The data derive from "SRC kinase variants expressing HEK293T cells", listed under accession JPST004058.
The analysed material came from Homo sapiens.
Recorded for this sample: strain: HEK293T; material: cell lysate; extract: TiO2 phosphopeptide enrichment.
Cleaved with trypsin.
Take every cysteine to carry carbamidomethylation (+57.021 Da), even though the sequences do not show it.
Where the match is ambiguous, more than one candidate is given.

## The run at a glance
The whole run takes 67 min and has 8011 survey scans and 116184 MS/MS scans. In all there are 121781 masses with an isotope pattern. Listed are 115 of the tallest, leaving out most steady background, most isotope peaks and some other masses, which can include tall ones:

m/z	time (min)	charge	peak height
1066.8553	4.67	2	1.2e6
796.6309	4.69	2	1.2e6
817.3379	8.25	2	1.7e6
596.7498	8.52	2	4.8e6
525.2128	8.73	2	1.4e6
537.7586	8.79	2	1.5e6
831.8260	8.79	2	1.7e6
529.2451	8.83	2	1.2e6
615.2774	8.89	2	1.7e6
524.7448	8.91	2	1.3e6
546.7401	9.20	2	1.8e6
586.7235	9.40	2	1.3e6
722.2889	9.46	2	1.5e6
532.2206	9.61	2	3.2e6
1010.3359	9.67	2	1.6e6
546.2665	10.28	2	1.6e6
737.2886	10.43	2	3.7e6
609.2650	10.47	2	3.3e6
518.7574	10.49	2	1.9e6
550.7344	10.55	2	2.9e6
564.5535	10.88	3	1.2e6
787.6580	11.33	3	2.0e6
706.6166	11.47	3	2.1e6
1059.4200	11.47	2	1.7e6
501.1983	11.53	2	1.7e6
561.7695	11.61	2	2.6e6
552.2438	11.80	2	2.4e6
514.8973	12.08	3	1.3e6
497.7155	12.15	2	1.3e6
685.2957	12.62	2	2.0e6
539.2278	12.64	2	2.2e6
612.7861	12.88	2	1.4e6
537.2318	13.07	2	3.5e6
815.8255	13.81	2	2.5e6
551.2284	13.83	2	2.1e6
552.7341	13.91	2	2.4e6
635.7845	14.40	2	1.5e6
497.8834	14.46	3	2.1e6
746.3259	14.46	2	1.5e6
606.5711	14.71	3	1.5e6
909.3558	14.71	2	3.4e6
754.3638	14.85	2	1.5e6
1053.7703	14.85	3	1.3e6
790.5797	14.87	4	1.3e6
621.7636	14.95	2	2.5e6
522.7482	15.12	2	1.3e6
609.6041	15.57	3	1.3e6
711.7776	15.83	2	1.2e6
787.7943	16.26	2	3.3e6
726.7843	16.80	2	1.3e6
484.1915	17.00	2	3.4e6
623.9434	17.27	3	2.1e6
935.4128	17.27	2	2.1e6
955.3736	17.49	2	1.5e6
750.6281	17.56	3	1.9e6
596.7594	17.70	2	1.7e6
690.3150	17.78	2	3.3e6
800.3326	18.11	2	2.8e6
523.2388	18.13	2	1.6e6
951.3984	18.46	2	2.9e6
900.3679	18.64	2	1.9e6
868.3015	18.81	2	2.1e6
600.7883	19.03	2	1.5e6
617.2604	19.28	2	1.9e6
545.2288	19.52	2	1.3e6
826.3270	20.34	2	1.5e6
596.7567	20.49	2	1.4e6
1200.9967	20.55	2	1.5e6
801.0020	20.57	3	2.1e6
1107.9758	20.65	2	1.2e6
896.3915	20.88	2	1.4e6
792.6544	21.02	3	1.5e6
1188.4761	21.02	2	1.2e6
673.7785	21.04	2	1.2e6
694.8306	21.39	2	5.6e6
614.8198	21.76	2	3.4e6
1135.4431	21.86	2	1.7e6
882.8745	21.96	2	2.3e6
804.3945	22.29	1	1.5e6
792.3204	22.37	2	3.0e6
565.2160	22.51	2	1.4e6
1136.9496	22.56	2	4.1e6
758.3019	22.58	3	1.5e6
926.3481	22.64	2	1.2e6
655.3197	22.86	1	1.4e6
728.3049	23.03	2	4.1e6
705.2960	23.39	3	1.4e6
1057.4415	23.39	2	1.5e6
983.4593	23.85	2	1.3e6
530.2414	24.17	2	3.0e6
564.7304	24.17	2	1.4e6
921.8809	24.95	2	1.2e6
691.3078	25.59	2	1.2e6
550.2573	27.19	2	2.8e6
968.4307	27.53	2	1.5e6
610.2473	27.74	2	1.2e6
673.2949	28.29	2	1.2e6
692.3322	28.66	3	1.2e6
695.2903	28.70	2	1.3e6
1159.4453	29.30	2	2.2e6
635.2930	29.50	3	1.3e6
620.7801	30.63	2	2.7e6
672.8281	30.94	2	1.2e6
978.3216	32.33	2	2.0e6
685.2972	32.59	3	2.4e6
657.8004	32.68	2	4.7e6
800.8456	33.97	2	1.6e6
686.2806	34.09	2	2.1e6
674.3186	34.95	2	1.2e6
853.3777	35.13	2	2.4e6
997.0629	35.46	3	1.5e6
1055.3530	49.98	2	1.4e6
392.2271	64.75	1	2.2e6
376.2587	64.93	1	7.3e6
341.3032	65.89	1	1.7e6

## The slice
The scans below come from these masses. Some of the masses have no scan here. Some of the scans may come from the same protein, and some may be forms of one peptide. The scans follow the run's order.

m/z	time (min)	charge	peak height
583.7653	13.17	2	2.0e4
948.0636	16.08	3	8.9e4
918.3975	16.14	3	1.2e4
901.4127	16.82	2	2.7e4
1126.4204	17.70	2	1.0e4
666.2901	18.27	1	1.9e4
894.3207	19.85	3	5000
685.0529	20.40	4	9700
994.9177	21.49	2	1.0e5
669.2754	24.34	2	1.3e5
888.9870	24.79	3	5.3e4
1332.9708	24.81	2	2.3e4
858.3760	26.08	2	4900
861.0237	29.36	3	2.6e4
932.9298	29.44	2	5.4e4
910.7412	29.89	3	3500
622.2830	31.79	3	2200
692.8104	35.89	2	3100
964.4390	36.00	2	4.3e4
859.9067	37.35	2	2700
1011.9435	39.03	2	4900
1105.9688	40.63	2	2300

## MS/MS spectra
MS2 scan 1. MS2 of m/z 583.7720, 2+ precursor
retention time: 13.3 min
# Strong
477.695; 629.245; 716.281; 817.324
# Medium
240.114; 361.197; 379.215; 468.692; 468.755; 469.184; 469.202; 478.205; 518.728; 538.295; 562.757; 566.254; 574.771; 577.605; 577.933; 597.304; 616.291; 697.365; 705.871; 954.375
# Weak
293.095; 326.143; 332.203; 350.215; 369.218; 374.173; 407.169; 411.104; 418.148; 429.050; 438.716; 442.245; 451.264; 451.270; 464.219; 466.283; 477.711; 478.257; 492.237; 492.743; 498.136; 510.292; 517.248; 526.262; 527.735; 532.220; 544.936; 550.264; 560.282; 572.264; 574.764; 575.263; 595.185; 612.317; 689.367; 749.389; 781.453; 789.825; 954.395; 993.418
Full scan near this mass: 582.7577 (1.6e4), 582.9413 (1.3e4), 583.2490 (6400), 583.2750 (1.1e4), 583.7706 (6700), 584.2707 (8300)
Interpretation: LVHTSPNY(+79.97)R (99%)
Fragment annotation:
326.143: HTS internal
332.203: b3-H2O
350.215: b3
418.148: y2
451.264: b4
468.692: y7-H2O 2+
469.184: y7-NH3 2+
477.695: y7 2+
538.295: b5
574.764: precursor-H2O 2+
575.263: precursor-NH3 2+
629.245: y4
716.281: y5
749.389: b7
817.324: y6
954.375: y7

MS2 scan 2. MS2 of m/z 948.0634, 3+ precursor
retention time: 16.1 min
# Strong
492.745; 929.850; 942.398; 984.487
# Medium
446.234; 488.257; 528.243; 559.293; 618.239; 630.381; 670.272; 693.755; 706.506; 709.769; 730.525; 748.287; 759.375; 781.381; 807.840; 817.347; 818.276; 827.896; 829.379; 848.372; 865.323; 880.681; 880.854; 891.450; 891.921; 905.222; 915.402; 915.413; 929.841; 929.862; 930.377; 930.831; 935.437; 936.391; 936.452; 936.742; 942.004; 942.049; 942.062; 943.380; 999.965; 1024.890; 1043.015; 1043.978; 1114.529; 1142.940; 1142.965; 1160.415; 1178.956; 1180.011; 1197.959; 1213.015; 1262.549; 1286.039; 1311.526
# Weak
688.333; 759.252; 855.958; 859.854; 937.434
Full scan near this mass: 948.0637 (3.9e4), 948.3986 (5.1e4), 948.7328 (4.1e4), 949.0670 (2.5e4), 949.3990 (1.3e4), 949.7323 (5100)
Interpretation: TTES(+79.97)GSDSESKPDQEAEPQEAAGAQGR (15%); T(+79.97)TESGSDSESKPDQEAEPQEAAGAQGR (10%); TTESGS(+79.97)DSESKPDQEAEPQEAAGAQGR (10%); TTESGSDSES(+79.97)KPDQEAEPQEAAGAQGR (10%); none of these (55%)
Fragment annotation for the leading candidate:
488.257: y5
492.745: y10 2+
559.293: y6
759.375: y8
865.323: b16 2+
880.854: b17-H3PO4 2+
915.402: precursor-H3PO4 3+
929.850: b17 2+
942.062: precursor-H2O 3+
984.487: y10
1197.959: b23-NH3 2+
1311.526: y25-H2O 2+

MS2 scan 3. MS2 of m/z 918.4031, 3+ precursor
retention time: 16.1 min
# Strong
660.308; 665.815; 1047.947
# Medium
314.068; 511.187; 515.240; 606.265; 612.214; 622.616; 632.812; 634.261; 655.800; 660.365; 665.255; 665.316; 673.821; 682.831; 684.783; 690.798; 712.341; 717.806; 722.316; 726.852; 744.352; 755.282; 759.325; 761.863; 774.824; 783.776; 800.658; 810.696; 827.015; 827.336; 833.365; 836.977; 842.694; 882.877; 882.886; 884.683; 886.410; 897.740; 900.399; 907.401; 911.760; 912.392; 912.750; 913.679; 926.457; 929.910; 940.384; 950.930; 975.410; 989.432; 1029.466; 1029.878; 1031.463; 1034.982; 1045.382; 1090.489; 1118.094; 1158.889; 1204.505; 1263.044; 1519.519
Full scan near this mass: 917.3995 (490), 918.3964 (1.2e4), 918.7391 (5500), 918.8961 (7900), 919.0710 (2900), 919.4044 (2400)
Interpretation: RKSEDGT(+79.97)PAEDGTPAATGGSQPPSM(+15.99)GR (30%); RKS(+79.97)EDGTPAEDGTPAATGGSQPPSM(+15.99)GR (15%); RKSEDGTPAEDGT(+79.97)PAATGGSQPPSM(+15.99)GR (10%); none of these (45%)
Fragment annotation for the leading candidate:
660.308: y6
665.316: y14 2+
744.352: y16 2+
882.877: b17 2+
912.392: precursor-H2O 3+
989.432: y10
1090.489: y11

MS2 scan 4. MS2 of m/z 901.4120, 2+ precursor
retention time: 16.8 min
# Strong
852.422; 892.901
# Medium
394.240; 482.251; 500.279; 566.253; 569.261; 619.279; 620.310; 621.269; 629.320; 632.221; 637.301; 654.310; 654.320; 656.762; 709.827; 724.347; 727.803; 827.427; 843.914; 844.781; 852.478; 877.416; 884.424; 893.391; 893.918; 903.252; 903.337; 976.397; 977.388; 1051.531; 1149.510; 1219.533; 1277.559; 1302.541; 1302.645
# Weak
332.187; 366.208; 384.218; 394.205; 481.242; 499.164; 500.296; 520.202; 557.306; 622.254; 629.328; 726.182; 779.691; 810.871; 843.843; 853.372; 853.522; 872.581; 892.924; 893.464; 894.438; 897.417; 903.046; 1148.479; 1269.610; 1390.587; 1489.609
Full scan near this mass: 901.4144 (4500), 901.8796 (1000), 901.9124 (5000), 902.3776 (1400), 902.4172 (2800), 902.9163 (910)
Interpretation: PSQVNGAPGS(+79.97)PTEPAGQK (85%); none of these (15%)
Fragment annotation:
332.187: y3
394.205: b4-H2O
500.279: y5
566.253: b6-NH3
629.328: y6
637.301: b7-NH3
654.320: b7
827.427: y8
852.422: precursor-H3PO4 2+
877.416: b10-H3PO4
892.901: precursor-NH3 2+
976.397: y9-H2O
977.388: y9-NH3
1148.479: y11
1219.533: y12
1302.541: b13
1390.587: y14

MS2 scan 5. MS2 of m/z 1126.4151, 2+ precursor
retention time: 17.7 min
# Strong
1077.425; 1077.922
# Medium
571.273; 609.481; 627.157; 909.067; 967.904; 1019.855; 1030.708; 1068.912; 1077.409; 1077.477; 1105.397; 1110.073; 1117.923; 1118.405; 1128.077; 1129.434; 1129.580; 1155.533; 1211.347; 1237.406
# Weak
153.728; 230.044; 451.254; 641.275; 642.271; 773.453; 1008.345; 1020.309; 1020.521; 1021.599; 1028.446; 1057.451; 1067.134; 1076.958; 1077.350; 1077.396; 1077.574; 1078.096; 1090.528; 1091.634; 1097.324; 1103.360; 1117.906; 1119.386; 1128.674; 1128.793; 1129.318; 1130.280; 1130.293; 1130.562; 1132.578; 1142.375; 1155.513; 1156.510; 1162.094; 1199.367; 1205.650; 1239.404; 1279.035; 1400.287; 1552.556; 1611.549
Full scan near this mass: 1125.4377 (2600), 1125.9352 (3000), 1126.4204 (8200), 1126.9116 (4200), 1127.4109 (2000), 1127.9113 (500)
Interpretation: TLHCEGTEINS(+79.97)DDEQES(+79.97)K (60%); none of these (40%)
Fragment annotation:
641.275: b5
1077.425: precursor-H3PO4 2+
1077.922: precursor-H3PO4 2+ isotope
1097.324: y8
1117.906: precursor-NH3 2+
1118.405: precursor-NH3 2+ isotope
1155.513: b10
1156.510: b10 isotope
1211.347: y9
1552.556: b13
1611.549: y13

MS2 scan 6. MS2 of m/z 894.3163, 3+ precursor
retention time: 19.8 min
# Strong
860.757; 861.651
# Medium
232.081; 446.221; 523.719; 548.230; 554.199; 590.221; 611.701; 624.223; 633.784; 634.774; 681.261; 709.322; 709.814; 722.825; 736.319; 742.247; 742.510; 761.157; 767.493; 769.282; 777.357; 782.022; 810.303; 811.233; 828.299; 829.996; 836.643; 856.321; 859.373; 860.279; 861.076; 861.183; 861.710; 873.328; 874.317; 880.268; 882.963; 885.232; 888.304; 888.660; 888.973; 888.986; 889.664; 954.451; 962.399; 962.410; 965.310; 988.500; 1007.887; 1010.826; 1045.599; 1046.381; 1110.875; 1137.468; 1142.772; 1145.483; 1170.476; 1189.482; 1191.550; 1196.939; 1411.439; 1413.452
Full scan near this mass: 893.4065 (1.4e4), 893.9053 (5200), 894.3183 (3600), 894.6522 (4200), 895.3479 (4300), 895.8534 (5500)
Interpretation: CQTAEADS(+79.97)ES(+79.97)DHEVPEPESEM(+15.99)K (85%); none of these (15%)
Fragment annotation:
446.221: y4-CH4SO
590.221: b5
736.319: y6
860.279: b14 2+
861.651: precursor-H3PO4 3+
888.304: precursor-H2O 3+
962.410: y8
1010.826: y16 2+
1110.875: y18 2+
1196.939: y20 2+

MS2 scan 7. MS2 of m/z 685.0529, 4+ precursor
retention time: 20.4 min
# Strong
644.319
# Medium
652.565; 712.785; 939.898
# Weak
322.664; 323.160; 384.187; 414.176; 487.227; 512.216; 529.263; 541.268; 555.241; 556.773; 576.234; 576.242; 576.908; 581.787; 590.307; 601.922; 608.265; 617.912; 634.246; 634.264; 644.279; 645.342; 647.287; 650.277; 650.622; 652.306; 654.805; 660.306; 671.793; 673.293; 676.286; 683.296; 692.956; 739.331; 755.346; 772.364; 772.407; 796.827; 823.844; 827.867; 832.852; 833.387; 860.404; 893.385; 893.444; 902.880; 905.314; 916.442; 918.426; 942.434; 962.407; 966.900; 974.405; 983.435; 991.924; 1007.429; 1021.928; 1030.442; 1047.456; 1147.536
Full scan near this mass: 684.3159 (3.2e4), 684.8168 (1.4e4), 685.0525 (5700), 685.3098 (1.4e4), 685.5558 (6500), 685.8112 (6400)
Interpretation: RKSEDGT(+79.97)PAEDGTPAATGGSQPPSMGR (60%); RKS(+79.97)EDGTPAEDGTPAATGGSQPPSMGR (25%); none of these (15%)
Fragment annotation for the leading candidate:
322.664: y6 2+
487.227: y10 2+
529.263: y5-H2O
555.241: b16 3+
576.242: b10 2+
644.319: y6
712.785: b13 2+
755.346: y7-NH3
772.364: y7
796.827: b15 2+
823.844: b16-NH3 2+
902.880: b18-NH3 2+
916.442: y9
939.898: b19 2+
942.434: y20 2+
974.405: b20-H2O 2+
1047.456: b21 2+

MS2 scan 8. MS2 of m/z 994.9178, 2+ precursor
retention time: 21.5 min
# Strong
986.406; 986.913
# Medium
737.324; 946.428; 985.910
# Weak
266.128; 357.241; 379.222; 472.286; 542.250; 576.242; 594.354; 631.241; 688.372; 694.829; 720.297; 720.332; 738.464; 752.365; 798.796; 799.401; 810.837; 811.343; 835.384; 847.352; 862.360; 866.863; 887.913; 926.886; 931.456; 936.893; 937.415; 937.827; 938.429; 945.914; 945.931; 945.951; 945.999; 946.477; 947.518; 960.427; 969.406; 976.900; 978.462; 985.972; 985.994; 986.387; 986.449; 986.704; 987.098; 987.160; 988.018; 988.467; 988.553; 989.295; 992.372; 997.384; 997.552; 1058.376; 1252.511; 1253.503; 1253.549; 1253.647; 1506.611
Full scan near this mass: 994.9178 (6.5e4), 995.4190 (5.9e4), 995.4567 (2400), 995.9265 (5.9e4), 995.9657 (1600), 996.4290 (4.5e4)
Interpretation: QHLENDPGS(+79.97)NEDTDIPK (45%); QHLENDPGSNEDT(+79.97)DIPK (15%); none of these (40%)
Fragment annotation for the leading candidate:
266.128: b2
720.297: b6-NH3
737.324: b6
862.360: y15 2+
945.931: precursor-H3PO4 2+
946.428: precursor-H3PO4 2+ isotope
960.427: b9-H3PO4
985.910: precursor-H2O 2+
986.406: precursor-NH3 2+
986.913: precursor-NH3 2+ isotope
1252.511: y11

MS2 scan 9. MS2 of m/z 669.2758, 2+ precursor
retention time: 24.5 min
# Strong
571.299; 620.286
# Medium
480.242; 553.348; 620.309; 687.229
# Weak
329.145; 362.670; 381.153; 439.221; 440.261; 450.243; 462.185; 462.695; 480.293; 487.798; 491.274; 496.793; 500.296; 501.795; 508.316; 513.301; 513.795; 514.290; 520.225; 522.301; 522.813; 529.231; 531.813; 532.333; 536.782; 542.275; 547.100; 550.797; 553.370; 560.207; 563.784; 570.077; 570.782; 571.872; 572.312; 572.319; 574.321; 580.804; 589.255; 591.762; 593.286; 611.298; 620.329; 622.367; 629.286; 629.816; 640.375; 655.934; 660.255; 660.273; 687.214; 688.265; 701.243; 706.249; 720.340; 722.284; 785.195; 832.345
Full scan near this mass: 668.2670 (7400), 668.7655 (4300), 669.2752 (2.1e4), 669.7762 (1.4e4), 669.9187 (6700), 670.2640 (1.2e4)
Interpretation: not identified

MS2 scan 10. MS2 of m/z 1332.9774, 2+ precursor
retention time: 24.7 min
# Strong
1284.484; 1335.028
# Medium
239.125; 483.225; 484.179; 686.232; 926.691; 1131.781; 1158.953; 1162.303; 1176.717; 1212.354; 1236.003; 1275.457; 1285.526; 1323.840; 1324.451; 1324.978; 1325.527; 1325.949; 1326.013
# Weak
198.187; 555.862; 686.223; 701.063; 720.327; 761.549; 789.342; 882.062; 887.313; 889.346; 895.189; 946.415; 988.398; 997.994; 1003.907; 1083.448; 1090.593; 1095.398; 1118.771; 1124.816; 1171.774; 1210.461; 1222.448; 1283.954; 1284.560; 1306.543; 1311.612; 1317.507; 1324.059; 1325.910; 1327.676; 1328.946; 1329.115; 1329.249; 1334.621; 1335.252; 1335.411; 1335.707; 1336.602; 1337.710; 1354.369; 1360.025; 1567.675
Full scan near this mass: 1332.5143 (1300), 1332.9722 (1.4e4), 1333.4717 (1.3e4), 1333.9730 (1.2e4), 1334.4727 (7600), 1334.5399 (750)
Interpretation: CQT(+79.97)AEADSES(+79.97)DHEVPEPESEMK (30%); CQT(+79.97)AEADS(+79.97)ESDHEVPEPESEMK (15%); CQTAEADS(+79.97)ES(+79.97)DHEVPEPESEMK (15%); none of these (40%)
Fragment annotation for the leading candidate:
720.327: y6
946.415: y8
1311.612: y11
1324.451: precursor-NH3 2+
1354.369: b11

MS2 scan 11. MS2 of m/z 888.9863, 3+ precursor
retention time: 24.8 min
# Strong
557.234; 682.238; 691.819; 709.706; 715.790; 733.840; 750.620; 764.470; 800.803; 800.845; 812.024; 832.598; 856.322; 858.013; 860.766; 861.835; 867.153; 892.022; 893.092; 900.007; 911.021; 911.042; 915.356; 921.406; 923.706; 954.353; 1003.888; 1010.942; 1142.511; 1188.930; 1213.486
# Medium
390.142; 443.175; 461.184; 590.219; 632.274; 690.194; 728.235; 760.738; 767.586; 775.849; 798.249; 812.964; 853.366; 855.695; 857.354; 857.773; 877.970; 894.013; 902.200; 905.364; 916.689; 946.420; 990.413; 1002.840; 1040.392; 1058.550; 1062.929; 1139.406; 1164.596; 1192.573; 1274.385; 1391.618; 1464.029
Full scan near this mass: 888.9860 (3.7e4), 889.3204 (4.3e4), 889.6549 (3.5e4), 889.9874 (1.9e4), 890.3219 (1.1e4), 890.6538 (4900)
Relative to scan 6, this peptide measures about 15.99 Da lighter. The peaks in common include that scan's b5. Moved by the same mass, divided by the ion's charge: scan 6's y8 to 946.420, y16 2+ to 1002.840, y20 2+ to 1188.930.
Interpretation: CQTAEADS(+79.97)ES(+79.97)DHEVPEPESEMK (90%)
Fragment annotation:
390.142: b3
443.175: b4-H2O
461.184: b4
590.219: b5
856.322: precursor-H3PO4 3+
861.835: y14 2+
946.420: y8
1002.840: y16 2+
1188.930: y20 2+

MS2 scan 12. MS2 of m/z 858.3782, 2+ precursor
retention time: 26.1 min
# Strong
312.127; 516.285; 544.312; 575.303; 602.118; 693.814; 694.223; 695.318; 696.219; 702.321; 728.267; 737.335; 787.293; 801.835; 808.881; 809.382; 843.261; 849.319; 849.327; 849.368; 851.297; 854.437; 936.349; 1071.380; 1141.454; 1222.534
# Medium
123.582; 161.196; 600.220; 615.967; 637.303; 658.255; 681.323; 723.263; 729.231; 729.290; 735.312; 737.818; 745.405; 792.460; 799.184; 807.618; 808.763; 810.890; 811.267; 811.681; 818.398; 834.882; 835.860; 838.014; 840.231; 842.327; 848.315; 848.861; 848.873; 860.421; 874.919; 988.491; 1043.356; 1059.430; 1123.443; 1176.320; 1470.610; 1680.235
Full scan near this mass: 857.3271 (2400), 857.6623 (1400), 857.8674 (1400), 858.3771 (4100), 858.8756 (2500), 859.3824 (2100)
Interpretation: IDQY(+79.97)QGADAVGLEEK (90%)
Fragment annotation:
575.303: y5
728.267: b5
735.312: y13-H2O 2+
745.405: y7
801.835: y14 2+
809.382: precursor-H3PO4 2+
849.368: precursor-H2O 2+
988.491: y10
1123.443: b10-H2O
1141.454: b10
1470.610: y13-NH3

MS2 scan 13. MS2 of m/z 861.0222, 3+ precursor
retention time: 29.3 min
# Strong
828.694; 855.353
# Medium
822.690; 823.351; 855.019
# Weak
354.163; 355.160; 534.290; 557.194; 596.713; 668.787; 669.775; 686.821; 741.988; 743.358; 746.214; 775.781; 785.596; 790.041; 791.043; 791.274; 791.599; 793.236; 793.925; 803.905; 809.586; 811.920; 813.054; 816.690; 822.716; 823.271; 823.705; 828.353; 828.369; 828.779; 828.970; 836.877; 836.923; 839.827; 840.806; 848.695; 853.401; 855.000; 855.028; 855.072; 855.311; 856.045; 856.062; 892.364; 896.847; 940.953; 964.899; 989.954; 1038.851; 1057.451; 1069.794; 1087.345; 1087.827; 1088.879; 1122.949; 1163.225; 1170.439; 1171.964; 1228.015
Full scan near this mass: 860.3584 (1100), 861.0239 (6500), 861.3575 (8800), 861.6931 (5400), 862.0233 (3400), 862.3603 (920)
Interpretation: no confident match

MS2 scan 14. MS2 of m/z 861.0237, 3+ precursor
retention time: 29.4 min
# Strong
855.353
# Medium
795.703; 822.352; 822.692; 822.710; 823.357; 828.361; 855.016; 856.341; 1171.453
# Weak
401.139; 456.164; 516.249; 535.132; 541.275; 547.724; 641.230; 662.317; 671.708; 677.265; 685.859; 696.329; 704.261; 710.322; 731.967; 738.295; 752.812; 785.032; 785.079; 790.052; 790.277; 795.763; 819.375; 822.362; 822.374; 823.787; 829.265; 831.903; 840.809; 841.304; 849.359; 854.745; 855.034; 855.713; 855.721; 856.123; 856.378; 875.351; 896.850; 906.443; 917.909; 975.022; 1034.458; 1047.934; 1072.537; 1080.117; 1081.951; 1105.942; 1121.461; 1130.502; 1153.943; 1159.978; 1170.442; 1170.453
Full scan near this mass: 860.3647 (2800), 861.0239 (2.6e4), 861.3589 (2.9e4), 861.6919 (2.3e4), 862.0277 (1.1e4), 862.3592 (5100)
Interpretation: not identified

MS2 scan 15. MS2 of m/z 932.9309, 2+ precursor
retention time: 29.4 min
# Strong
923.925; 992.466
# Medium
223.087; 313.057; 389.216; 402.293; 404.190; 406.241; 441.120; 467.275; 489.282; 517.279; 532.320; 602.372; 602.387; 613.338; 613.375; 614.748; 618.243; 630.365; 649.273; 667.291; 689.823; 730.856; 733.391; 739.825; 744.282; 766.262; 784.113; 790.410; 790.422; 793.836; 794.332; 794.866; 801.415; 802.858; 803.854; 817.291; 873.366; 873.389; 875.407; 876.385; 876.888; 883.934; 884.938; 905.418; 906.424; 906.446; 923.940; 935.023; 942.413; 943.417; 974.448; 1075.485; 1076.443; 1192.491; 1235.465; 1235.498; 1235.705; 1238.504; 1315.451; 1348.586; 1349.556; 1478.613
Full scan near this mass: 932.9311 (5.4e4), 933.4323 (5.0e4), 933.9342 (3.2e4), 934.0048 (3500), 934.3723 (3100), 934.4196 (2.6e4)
Interpretation: LFQQIY(+79.97)SDGSDEVKR (99%)
Fragment annotation:
389.216: b3
489.282: a4
517.279: b4
602.372: a5
613.338: b5-NH3
618.243: y10 2+
630.365: b5
733.391: y6
790.410: y7
793.836: y13-H2O 2+
794.332: y13-NH3 2+
802.858: y13 2+
873.389: b6
876.385: y14 2+
883.934: precursor-H3PO4 2+
905.418: y8
923.925: precursor-H2O 2+
942.413: b7-H2O
943.417: b7-H2O isotope
974.448: y9-H2O
992.466: y9
1235.498: y10
1348.586: y11

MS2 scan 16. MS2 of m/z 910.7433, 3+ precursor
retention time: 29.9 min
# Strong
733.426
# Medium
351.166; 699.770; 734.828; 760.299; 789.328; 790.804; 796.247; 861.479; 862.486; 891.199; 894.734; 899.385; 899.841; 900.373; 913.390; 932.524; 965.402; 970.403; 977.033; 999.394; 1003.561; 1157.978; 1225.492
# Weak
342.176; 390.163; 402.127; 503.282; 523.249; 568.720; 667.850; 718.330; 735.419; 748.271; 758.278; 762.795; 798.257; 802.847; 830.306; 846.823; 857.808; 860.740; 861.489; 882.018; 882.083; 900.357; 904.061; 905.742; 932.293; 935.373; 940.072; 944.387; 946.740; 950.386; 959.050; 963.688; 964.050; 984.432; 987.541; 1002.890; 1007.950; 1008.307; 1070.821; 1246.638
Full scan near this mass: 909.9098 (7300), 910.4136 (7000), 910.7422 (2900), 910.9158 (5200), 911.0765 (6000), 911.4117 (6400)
Interpretation: VVHASGDASY(+79.97)SAGDSGDAAAQPAFTGIK (55%); none of these (45%)
Fragment annotation:
342.176: AAAQ internal
568.720: b11-H2O 2+
733.426: y7
861.479: y8
899.841: b19 2+
932.524: y9
935.373: b20 2+
999.394: b21 2+
1003.561: y10
1225.492: b12
1246.638: y13

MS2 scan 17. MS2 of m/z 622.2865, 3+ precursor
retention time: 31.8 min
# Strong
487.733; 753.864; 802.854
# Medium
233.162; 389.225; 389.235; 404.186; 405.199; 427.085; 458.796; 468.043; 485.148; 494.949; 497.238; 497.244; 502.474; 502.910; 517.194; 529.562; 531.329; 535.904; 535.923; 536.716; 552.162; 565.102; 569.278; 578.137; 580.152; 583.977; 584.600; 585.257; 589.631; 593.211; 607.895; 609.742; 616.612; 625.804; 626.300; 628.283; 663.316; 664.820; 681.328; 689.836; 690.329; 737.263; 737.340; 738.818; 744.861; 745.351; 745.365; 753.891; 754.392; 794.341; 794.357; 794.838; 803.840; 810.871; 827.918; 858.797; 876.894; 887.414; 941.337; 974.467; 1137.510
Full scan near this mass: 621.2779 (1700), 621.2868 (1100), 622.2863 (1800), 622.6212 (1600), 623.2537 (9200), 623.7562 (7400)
Interpretation: LFQQIYSDGS(+79.97)DEVKR (80%); LFQQIYS(+79.97)DGSDEVKR (15%)
Fragment annotation for the leading candidate:
233.162: a2
389.225: b3
427.085: SDGS(+79.97) internal
487.733: y9-H3PO4 2+
531.329: y4
536.716: y9 2+
589.631: precursor-H3PO4 3+
609.742: y10-NH3 2+
616.612: precursor-NH3 3+
625.804: y11-H3PO4 2+
626.300: y11-H3PO4 2+ isotope
689.836: y12-H3PO4 2+
738.818: y12 2+
753.864: y13-H3PO4 2+
794.341: y13-NH3 2+
794.838: y13-NH3 2+ isotope
802.854: y13 2+
887.414: y8-H3PO4
974.467: y9-H3PO4
1137.510: y10-H3PO4

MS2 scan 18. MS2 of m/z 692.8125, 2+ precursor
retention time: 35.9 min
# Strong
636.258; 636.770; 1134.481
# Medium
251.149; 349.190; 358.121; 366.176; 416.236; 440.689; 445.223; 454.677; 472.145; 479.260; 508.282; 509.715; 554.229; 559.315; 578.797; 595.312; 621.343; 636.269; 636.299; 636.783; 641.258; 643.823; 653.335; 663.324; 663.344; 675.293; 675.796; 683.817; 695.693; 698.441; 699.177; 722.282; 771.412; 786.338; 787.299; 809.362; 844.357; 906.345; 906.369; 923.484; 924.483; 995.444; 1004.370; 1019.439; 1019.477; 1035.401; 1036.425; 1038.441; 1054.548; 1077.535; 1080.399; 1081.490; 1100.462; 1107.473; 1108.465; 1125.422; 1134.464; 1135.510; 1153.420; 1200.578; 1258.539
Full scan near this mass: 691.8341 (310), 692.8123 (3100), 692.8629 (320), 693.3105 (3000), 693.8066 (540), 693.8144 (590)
Interpretation: LHDLY(+79.97)WQAMK (99%)
Fragment annotation:
251.149: b2
349.190: y3
366.176: b3
472.145: DLY(+79.97) internal
479.260: b4
509.715: b7-H2O 2+
554.229: b8 2+
636.269: y9 2+
643.823: precursor-H3PO4 2+
663.324: y5
722.282: b5
1019.439: y7
1036.425: b7
1107.473: b8
1134.464: y8

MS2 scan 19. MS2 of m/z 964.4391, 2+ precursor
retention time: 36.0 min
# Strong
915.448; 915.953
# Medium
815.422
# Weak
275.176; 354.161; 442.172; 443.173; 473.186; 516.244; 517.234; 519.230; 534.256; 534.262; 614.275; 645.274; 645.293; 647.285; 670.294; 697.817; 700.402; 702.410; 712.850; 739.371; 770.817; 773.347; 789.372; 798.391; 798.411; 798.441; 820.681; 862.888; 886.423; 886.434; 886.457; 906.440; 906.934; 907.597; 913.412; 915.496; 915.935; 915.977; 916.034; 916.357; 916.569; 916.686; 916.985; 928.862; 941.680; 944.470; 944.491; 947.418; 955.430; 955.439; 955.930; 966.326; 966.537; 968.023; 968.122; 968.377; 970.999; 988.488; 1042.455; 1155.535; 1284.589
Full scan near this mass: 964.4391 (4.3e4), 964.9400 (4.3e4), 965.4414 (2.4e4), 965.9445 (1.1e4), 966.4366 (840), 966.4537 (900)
Interpretation: (-17.03)-QLEYQQLEDDKLS(+79.97)QK (99%)
Fragment annotation:
275.176: y2
354.161: b3
442.172: y3
517.234: b4
534.262: LEYQ internal
645.293: b5
697.817: y11-NH3 2+
700.402: y6-H3PO4
773.347: b6
798.391: y6
815.422: y7-H3PO4
886.434: b7
913.412: y7
915.448: precursor-H3PO4 2+
915.953: precursor-H3PO4 2+ isotope
944.470: y8-H3PO4
955.430: precursor-H2O 2+
955.930: precursor-NH3 2+
1042.455: y8
1155.535: y9

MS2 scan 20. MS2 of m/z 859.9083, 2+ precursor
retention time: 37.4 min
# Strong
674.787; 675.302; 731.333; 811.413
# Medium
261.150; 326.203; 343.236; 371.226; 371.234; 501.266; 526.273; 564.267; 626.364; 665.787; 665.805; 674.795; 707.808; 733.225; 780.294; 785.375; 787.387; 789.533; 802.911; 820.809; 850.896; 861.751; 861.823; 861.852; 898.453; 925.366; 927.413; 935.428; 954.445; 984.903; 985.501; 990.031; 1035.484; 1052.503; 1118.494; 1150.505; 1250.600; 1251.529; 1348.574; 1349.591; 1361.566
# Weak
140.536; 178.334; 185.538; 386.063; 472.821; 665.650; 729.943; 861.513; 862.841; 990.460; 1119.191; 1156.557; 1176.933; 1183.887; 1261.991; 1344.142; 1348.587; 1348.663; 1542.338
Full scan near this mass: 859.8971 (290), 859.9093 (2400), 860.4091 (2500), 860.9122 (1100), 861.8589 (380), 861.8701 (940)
Interpretation: SGIIPTS(+79.97)PTPYTYNK (65%); SGIIPTSPT(+79.97)PYTYNK (20%); none of these (15%)
Fragment annotation for the leading candidate:
343.236: a4
371.226: b4
665.787: y11-H2O 2+
674.795: y11 2+
731.333: y12 2+
785.375: y6
850.896: precursor-H2O 2+
1052.503: y9-H3PO4
1150.505: y9
1250.600: y11-H3PO4
1251.529: y10
1348.587: y11

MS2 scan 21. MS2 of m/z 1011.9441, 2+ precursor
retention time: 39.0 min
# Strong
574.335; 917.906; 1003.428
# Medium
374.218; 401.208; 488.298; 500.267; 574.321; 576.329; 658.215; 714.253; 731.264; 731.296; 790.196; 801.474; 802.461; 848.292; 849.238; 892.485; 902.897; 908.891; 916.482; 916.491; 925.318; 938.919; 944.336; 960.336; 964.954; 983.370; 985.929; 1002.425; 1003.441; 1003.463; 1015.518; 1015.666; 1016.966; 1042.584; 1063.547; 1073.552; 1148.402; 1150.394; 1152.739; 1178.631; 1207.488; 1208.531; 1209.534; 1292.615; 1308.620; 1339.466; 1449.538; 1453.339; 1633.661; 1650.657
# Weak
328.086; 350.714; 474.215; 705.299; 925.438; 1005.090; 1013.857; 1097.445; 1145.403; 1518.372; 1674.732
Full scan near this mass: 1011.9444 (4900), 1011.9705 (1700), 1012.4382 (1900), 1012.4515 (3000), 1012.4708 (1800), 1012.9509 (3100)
Interpretation: TSIDAY(+79.97)DNFDNISLAQR (90%)
Fragment annotation:
374.218: y3
574.335: y5
731.264: b6
908.891: y15-H2O 2+
916.482: y8
917.906: y15 2+
960.336: b8
1003.428: precursor-NH3 2+
1063.547: y9
1292.615: y11
1449.538: b12

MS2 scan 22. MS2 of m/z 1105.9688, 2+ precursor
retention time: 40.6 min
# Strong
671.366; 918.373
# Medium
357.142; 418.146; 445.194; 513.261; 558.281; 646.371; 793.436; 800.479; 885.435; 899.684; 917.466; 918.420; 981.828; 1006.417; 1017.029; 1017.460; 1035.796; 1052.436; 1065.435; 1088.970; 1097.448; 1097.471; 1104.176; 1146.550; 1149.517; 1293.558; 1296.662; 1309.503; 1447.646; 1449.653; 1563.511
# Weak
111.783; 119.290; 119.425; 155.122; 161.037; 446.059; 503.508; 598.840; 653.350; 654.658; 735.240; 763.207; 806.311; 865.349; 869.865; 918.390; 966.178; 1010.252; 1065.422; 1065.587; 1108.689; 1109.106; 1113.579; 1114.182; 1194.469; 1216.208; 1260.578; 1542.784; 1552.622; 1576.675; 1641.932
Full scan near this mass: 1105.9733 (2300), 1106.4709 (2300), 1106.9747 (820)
Interpretation: ISDLEICADEFPGSSATY(+79.97)R (90%)
Fragment annotation:
418.146: y2
445.194: SDLE internal
558.281: b5
653.350: b6-H2O
671.366: b6
918.373: y8
1017.460: b9
1065.435: y9
1097.448: precursor-NH3 2+
1194.469: y10
1293.558: b11
1309.503: y11
1447.646: b13

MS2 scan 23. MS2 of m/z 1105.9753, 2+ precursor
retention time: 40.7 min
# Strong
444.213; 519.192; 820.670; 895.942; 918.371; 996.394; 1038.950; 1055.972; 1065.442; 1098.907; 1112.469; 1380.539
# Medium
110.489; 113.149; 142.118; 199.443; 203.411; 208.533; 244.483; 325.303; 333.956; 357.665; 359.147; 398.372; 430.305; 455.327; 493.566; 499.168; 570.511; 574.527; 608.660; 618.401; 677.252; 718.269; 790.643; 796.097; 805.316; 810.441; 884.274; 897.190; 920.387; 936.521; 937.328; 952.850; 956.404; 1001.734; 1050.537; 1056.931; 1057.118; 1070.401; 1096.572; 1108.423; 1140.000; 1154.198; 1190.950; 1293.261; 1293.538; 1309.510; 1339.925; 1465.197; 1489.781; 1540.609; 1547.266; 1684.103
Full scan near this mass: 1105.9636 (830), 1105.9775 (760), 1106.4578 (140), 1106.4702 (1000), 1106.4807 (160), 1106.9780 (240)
Same precursor as scan 22 and at about the same time. Shared peaks include that scan's y8, y9 and y11.
Interpretation: ISDLEICADEFPGSSATY(+79.97)R (90%)
Fragment annotation:
519.192: y3
677.252: y5
918.371: y8
1065.442: y9
1309.510: y11
1380.539: y12

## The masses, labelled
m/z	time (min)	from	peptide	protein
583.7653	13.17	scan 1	LVHTSPNY(+79.97)R	HERC1
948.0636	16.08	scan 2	TTES(+79.97)GSDSESKPDQEAEPQEAAGAQGR (only a guess)	EPB41L3, if the peptide is right
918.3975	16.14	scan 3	RKSEDGT(+79.97)PAEDGTPAATGGSQPPSM(+15.99)GR (only a guess)	MYBBP1A, if the peptide is right
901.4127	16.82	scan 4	PSQVNGAPGS(+79.97)PTEPAGQK	MYBBP1A
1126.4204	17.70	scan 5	TLHCEGTEINS(+79.97)DDEQES(+79.97)K (uncertain)	NCAPG, if the peptide is right
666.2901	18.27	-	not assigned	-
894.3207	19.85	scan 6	CQTAEADS(+79.97)ES(+79.97)DHEVPEPESEM(+15.99)K	NCAPG
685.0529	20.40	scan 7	RKSEDGT(+79.97)PAEDGTPAATGGSQPPSMGR (site uncertain)	MYBBP1A
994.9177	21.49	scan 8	QHLENDPGS(+79.97)NEDTDIPK (only a guess)	TXNL1, if the peptide is right
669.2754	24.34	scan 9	not assigned	-
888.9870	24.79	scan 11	CQTAEADS(+79.97)ES(+79.97)DHEVPEPESEMK	NCAPG
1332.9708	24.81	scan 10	CQT(+79.97)AEADSES(+79.97)DHEVPEPESEMK (only a guess)	NCAPG, if the peptide is right
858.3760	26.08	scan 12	IDQY(+79.97)QGADAVGLEEK	TXNL1
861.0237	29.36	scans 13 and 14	not assigned	-
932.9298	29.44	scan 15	LFQQIY(+79.97)SDGSDEVKR	SUGT1
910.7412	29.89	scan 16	VVHASGDASY(+79.97)SAGDSGDAAAQPAFTGIK (uncertain)	EPB41L3, if the peptide is right
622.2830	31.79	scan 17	LFQQIYSDGS(+79.97)DEVKR (site uncertain)	SUGT1
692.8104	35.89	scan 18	LHDLY(+79.97)WQAMK	MYBBP1A
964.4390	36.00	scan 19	(-17.03)-QLEYQQLEDDKLS(+79.97)QK	EPB41L3
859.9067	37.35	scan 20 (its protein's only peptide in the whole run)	SGIIPTS(+79.97)PTPYTYNK (site uncertain)	MAPKAPK5 (rests on one peptide)
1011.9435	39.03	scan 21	TSIDAY(+79.97)DNFDNISLAQR	CLTC
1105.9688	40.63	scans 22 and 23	ISDLEICADEFPGSSATY(+79.97)R	METTL2A (or a close relative)

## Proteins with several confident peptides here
- Scans 4, 7 and 18: 3 peptides of Myb-binding protein 1A (MYBBP1A, Q9BQG0). These scans cover residues 1131-1140, 1184-1210 and 1258-1275 of its 1328 residues. Scan 3 may belong here too.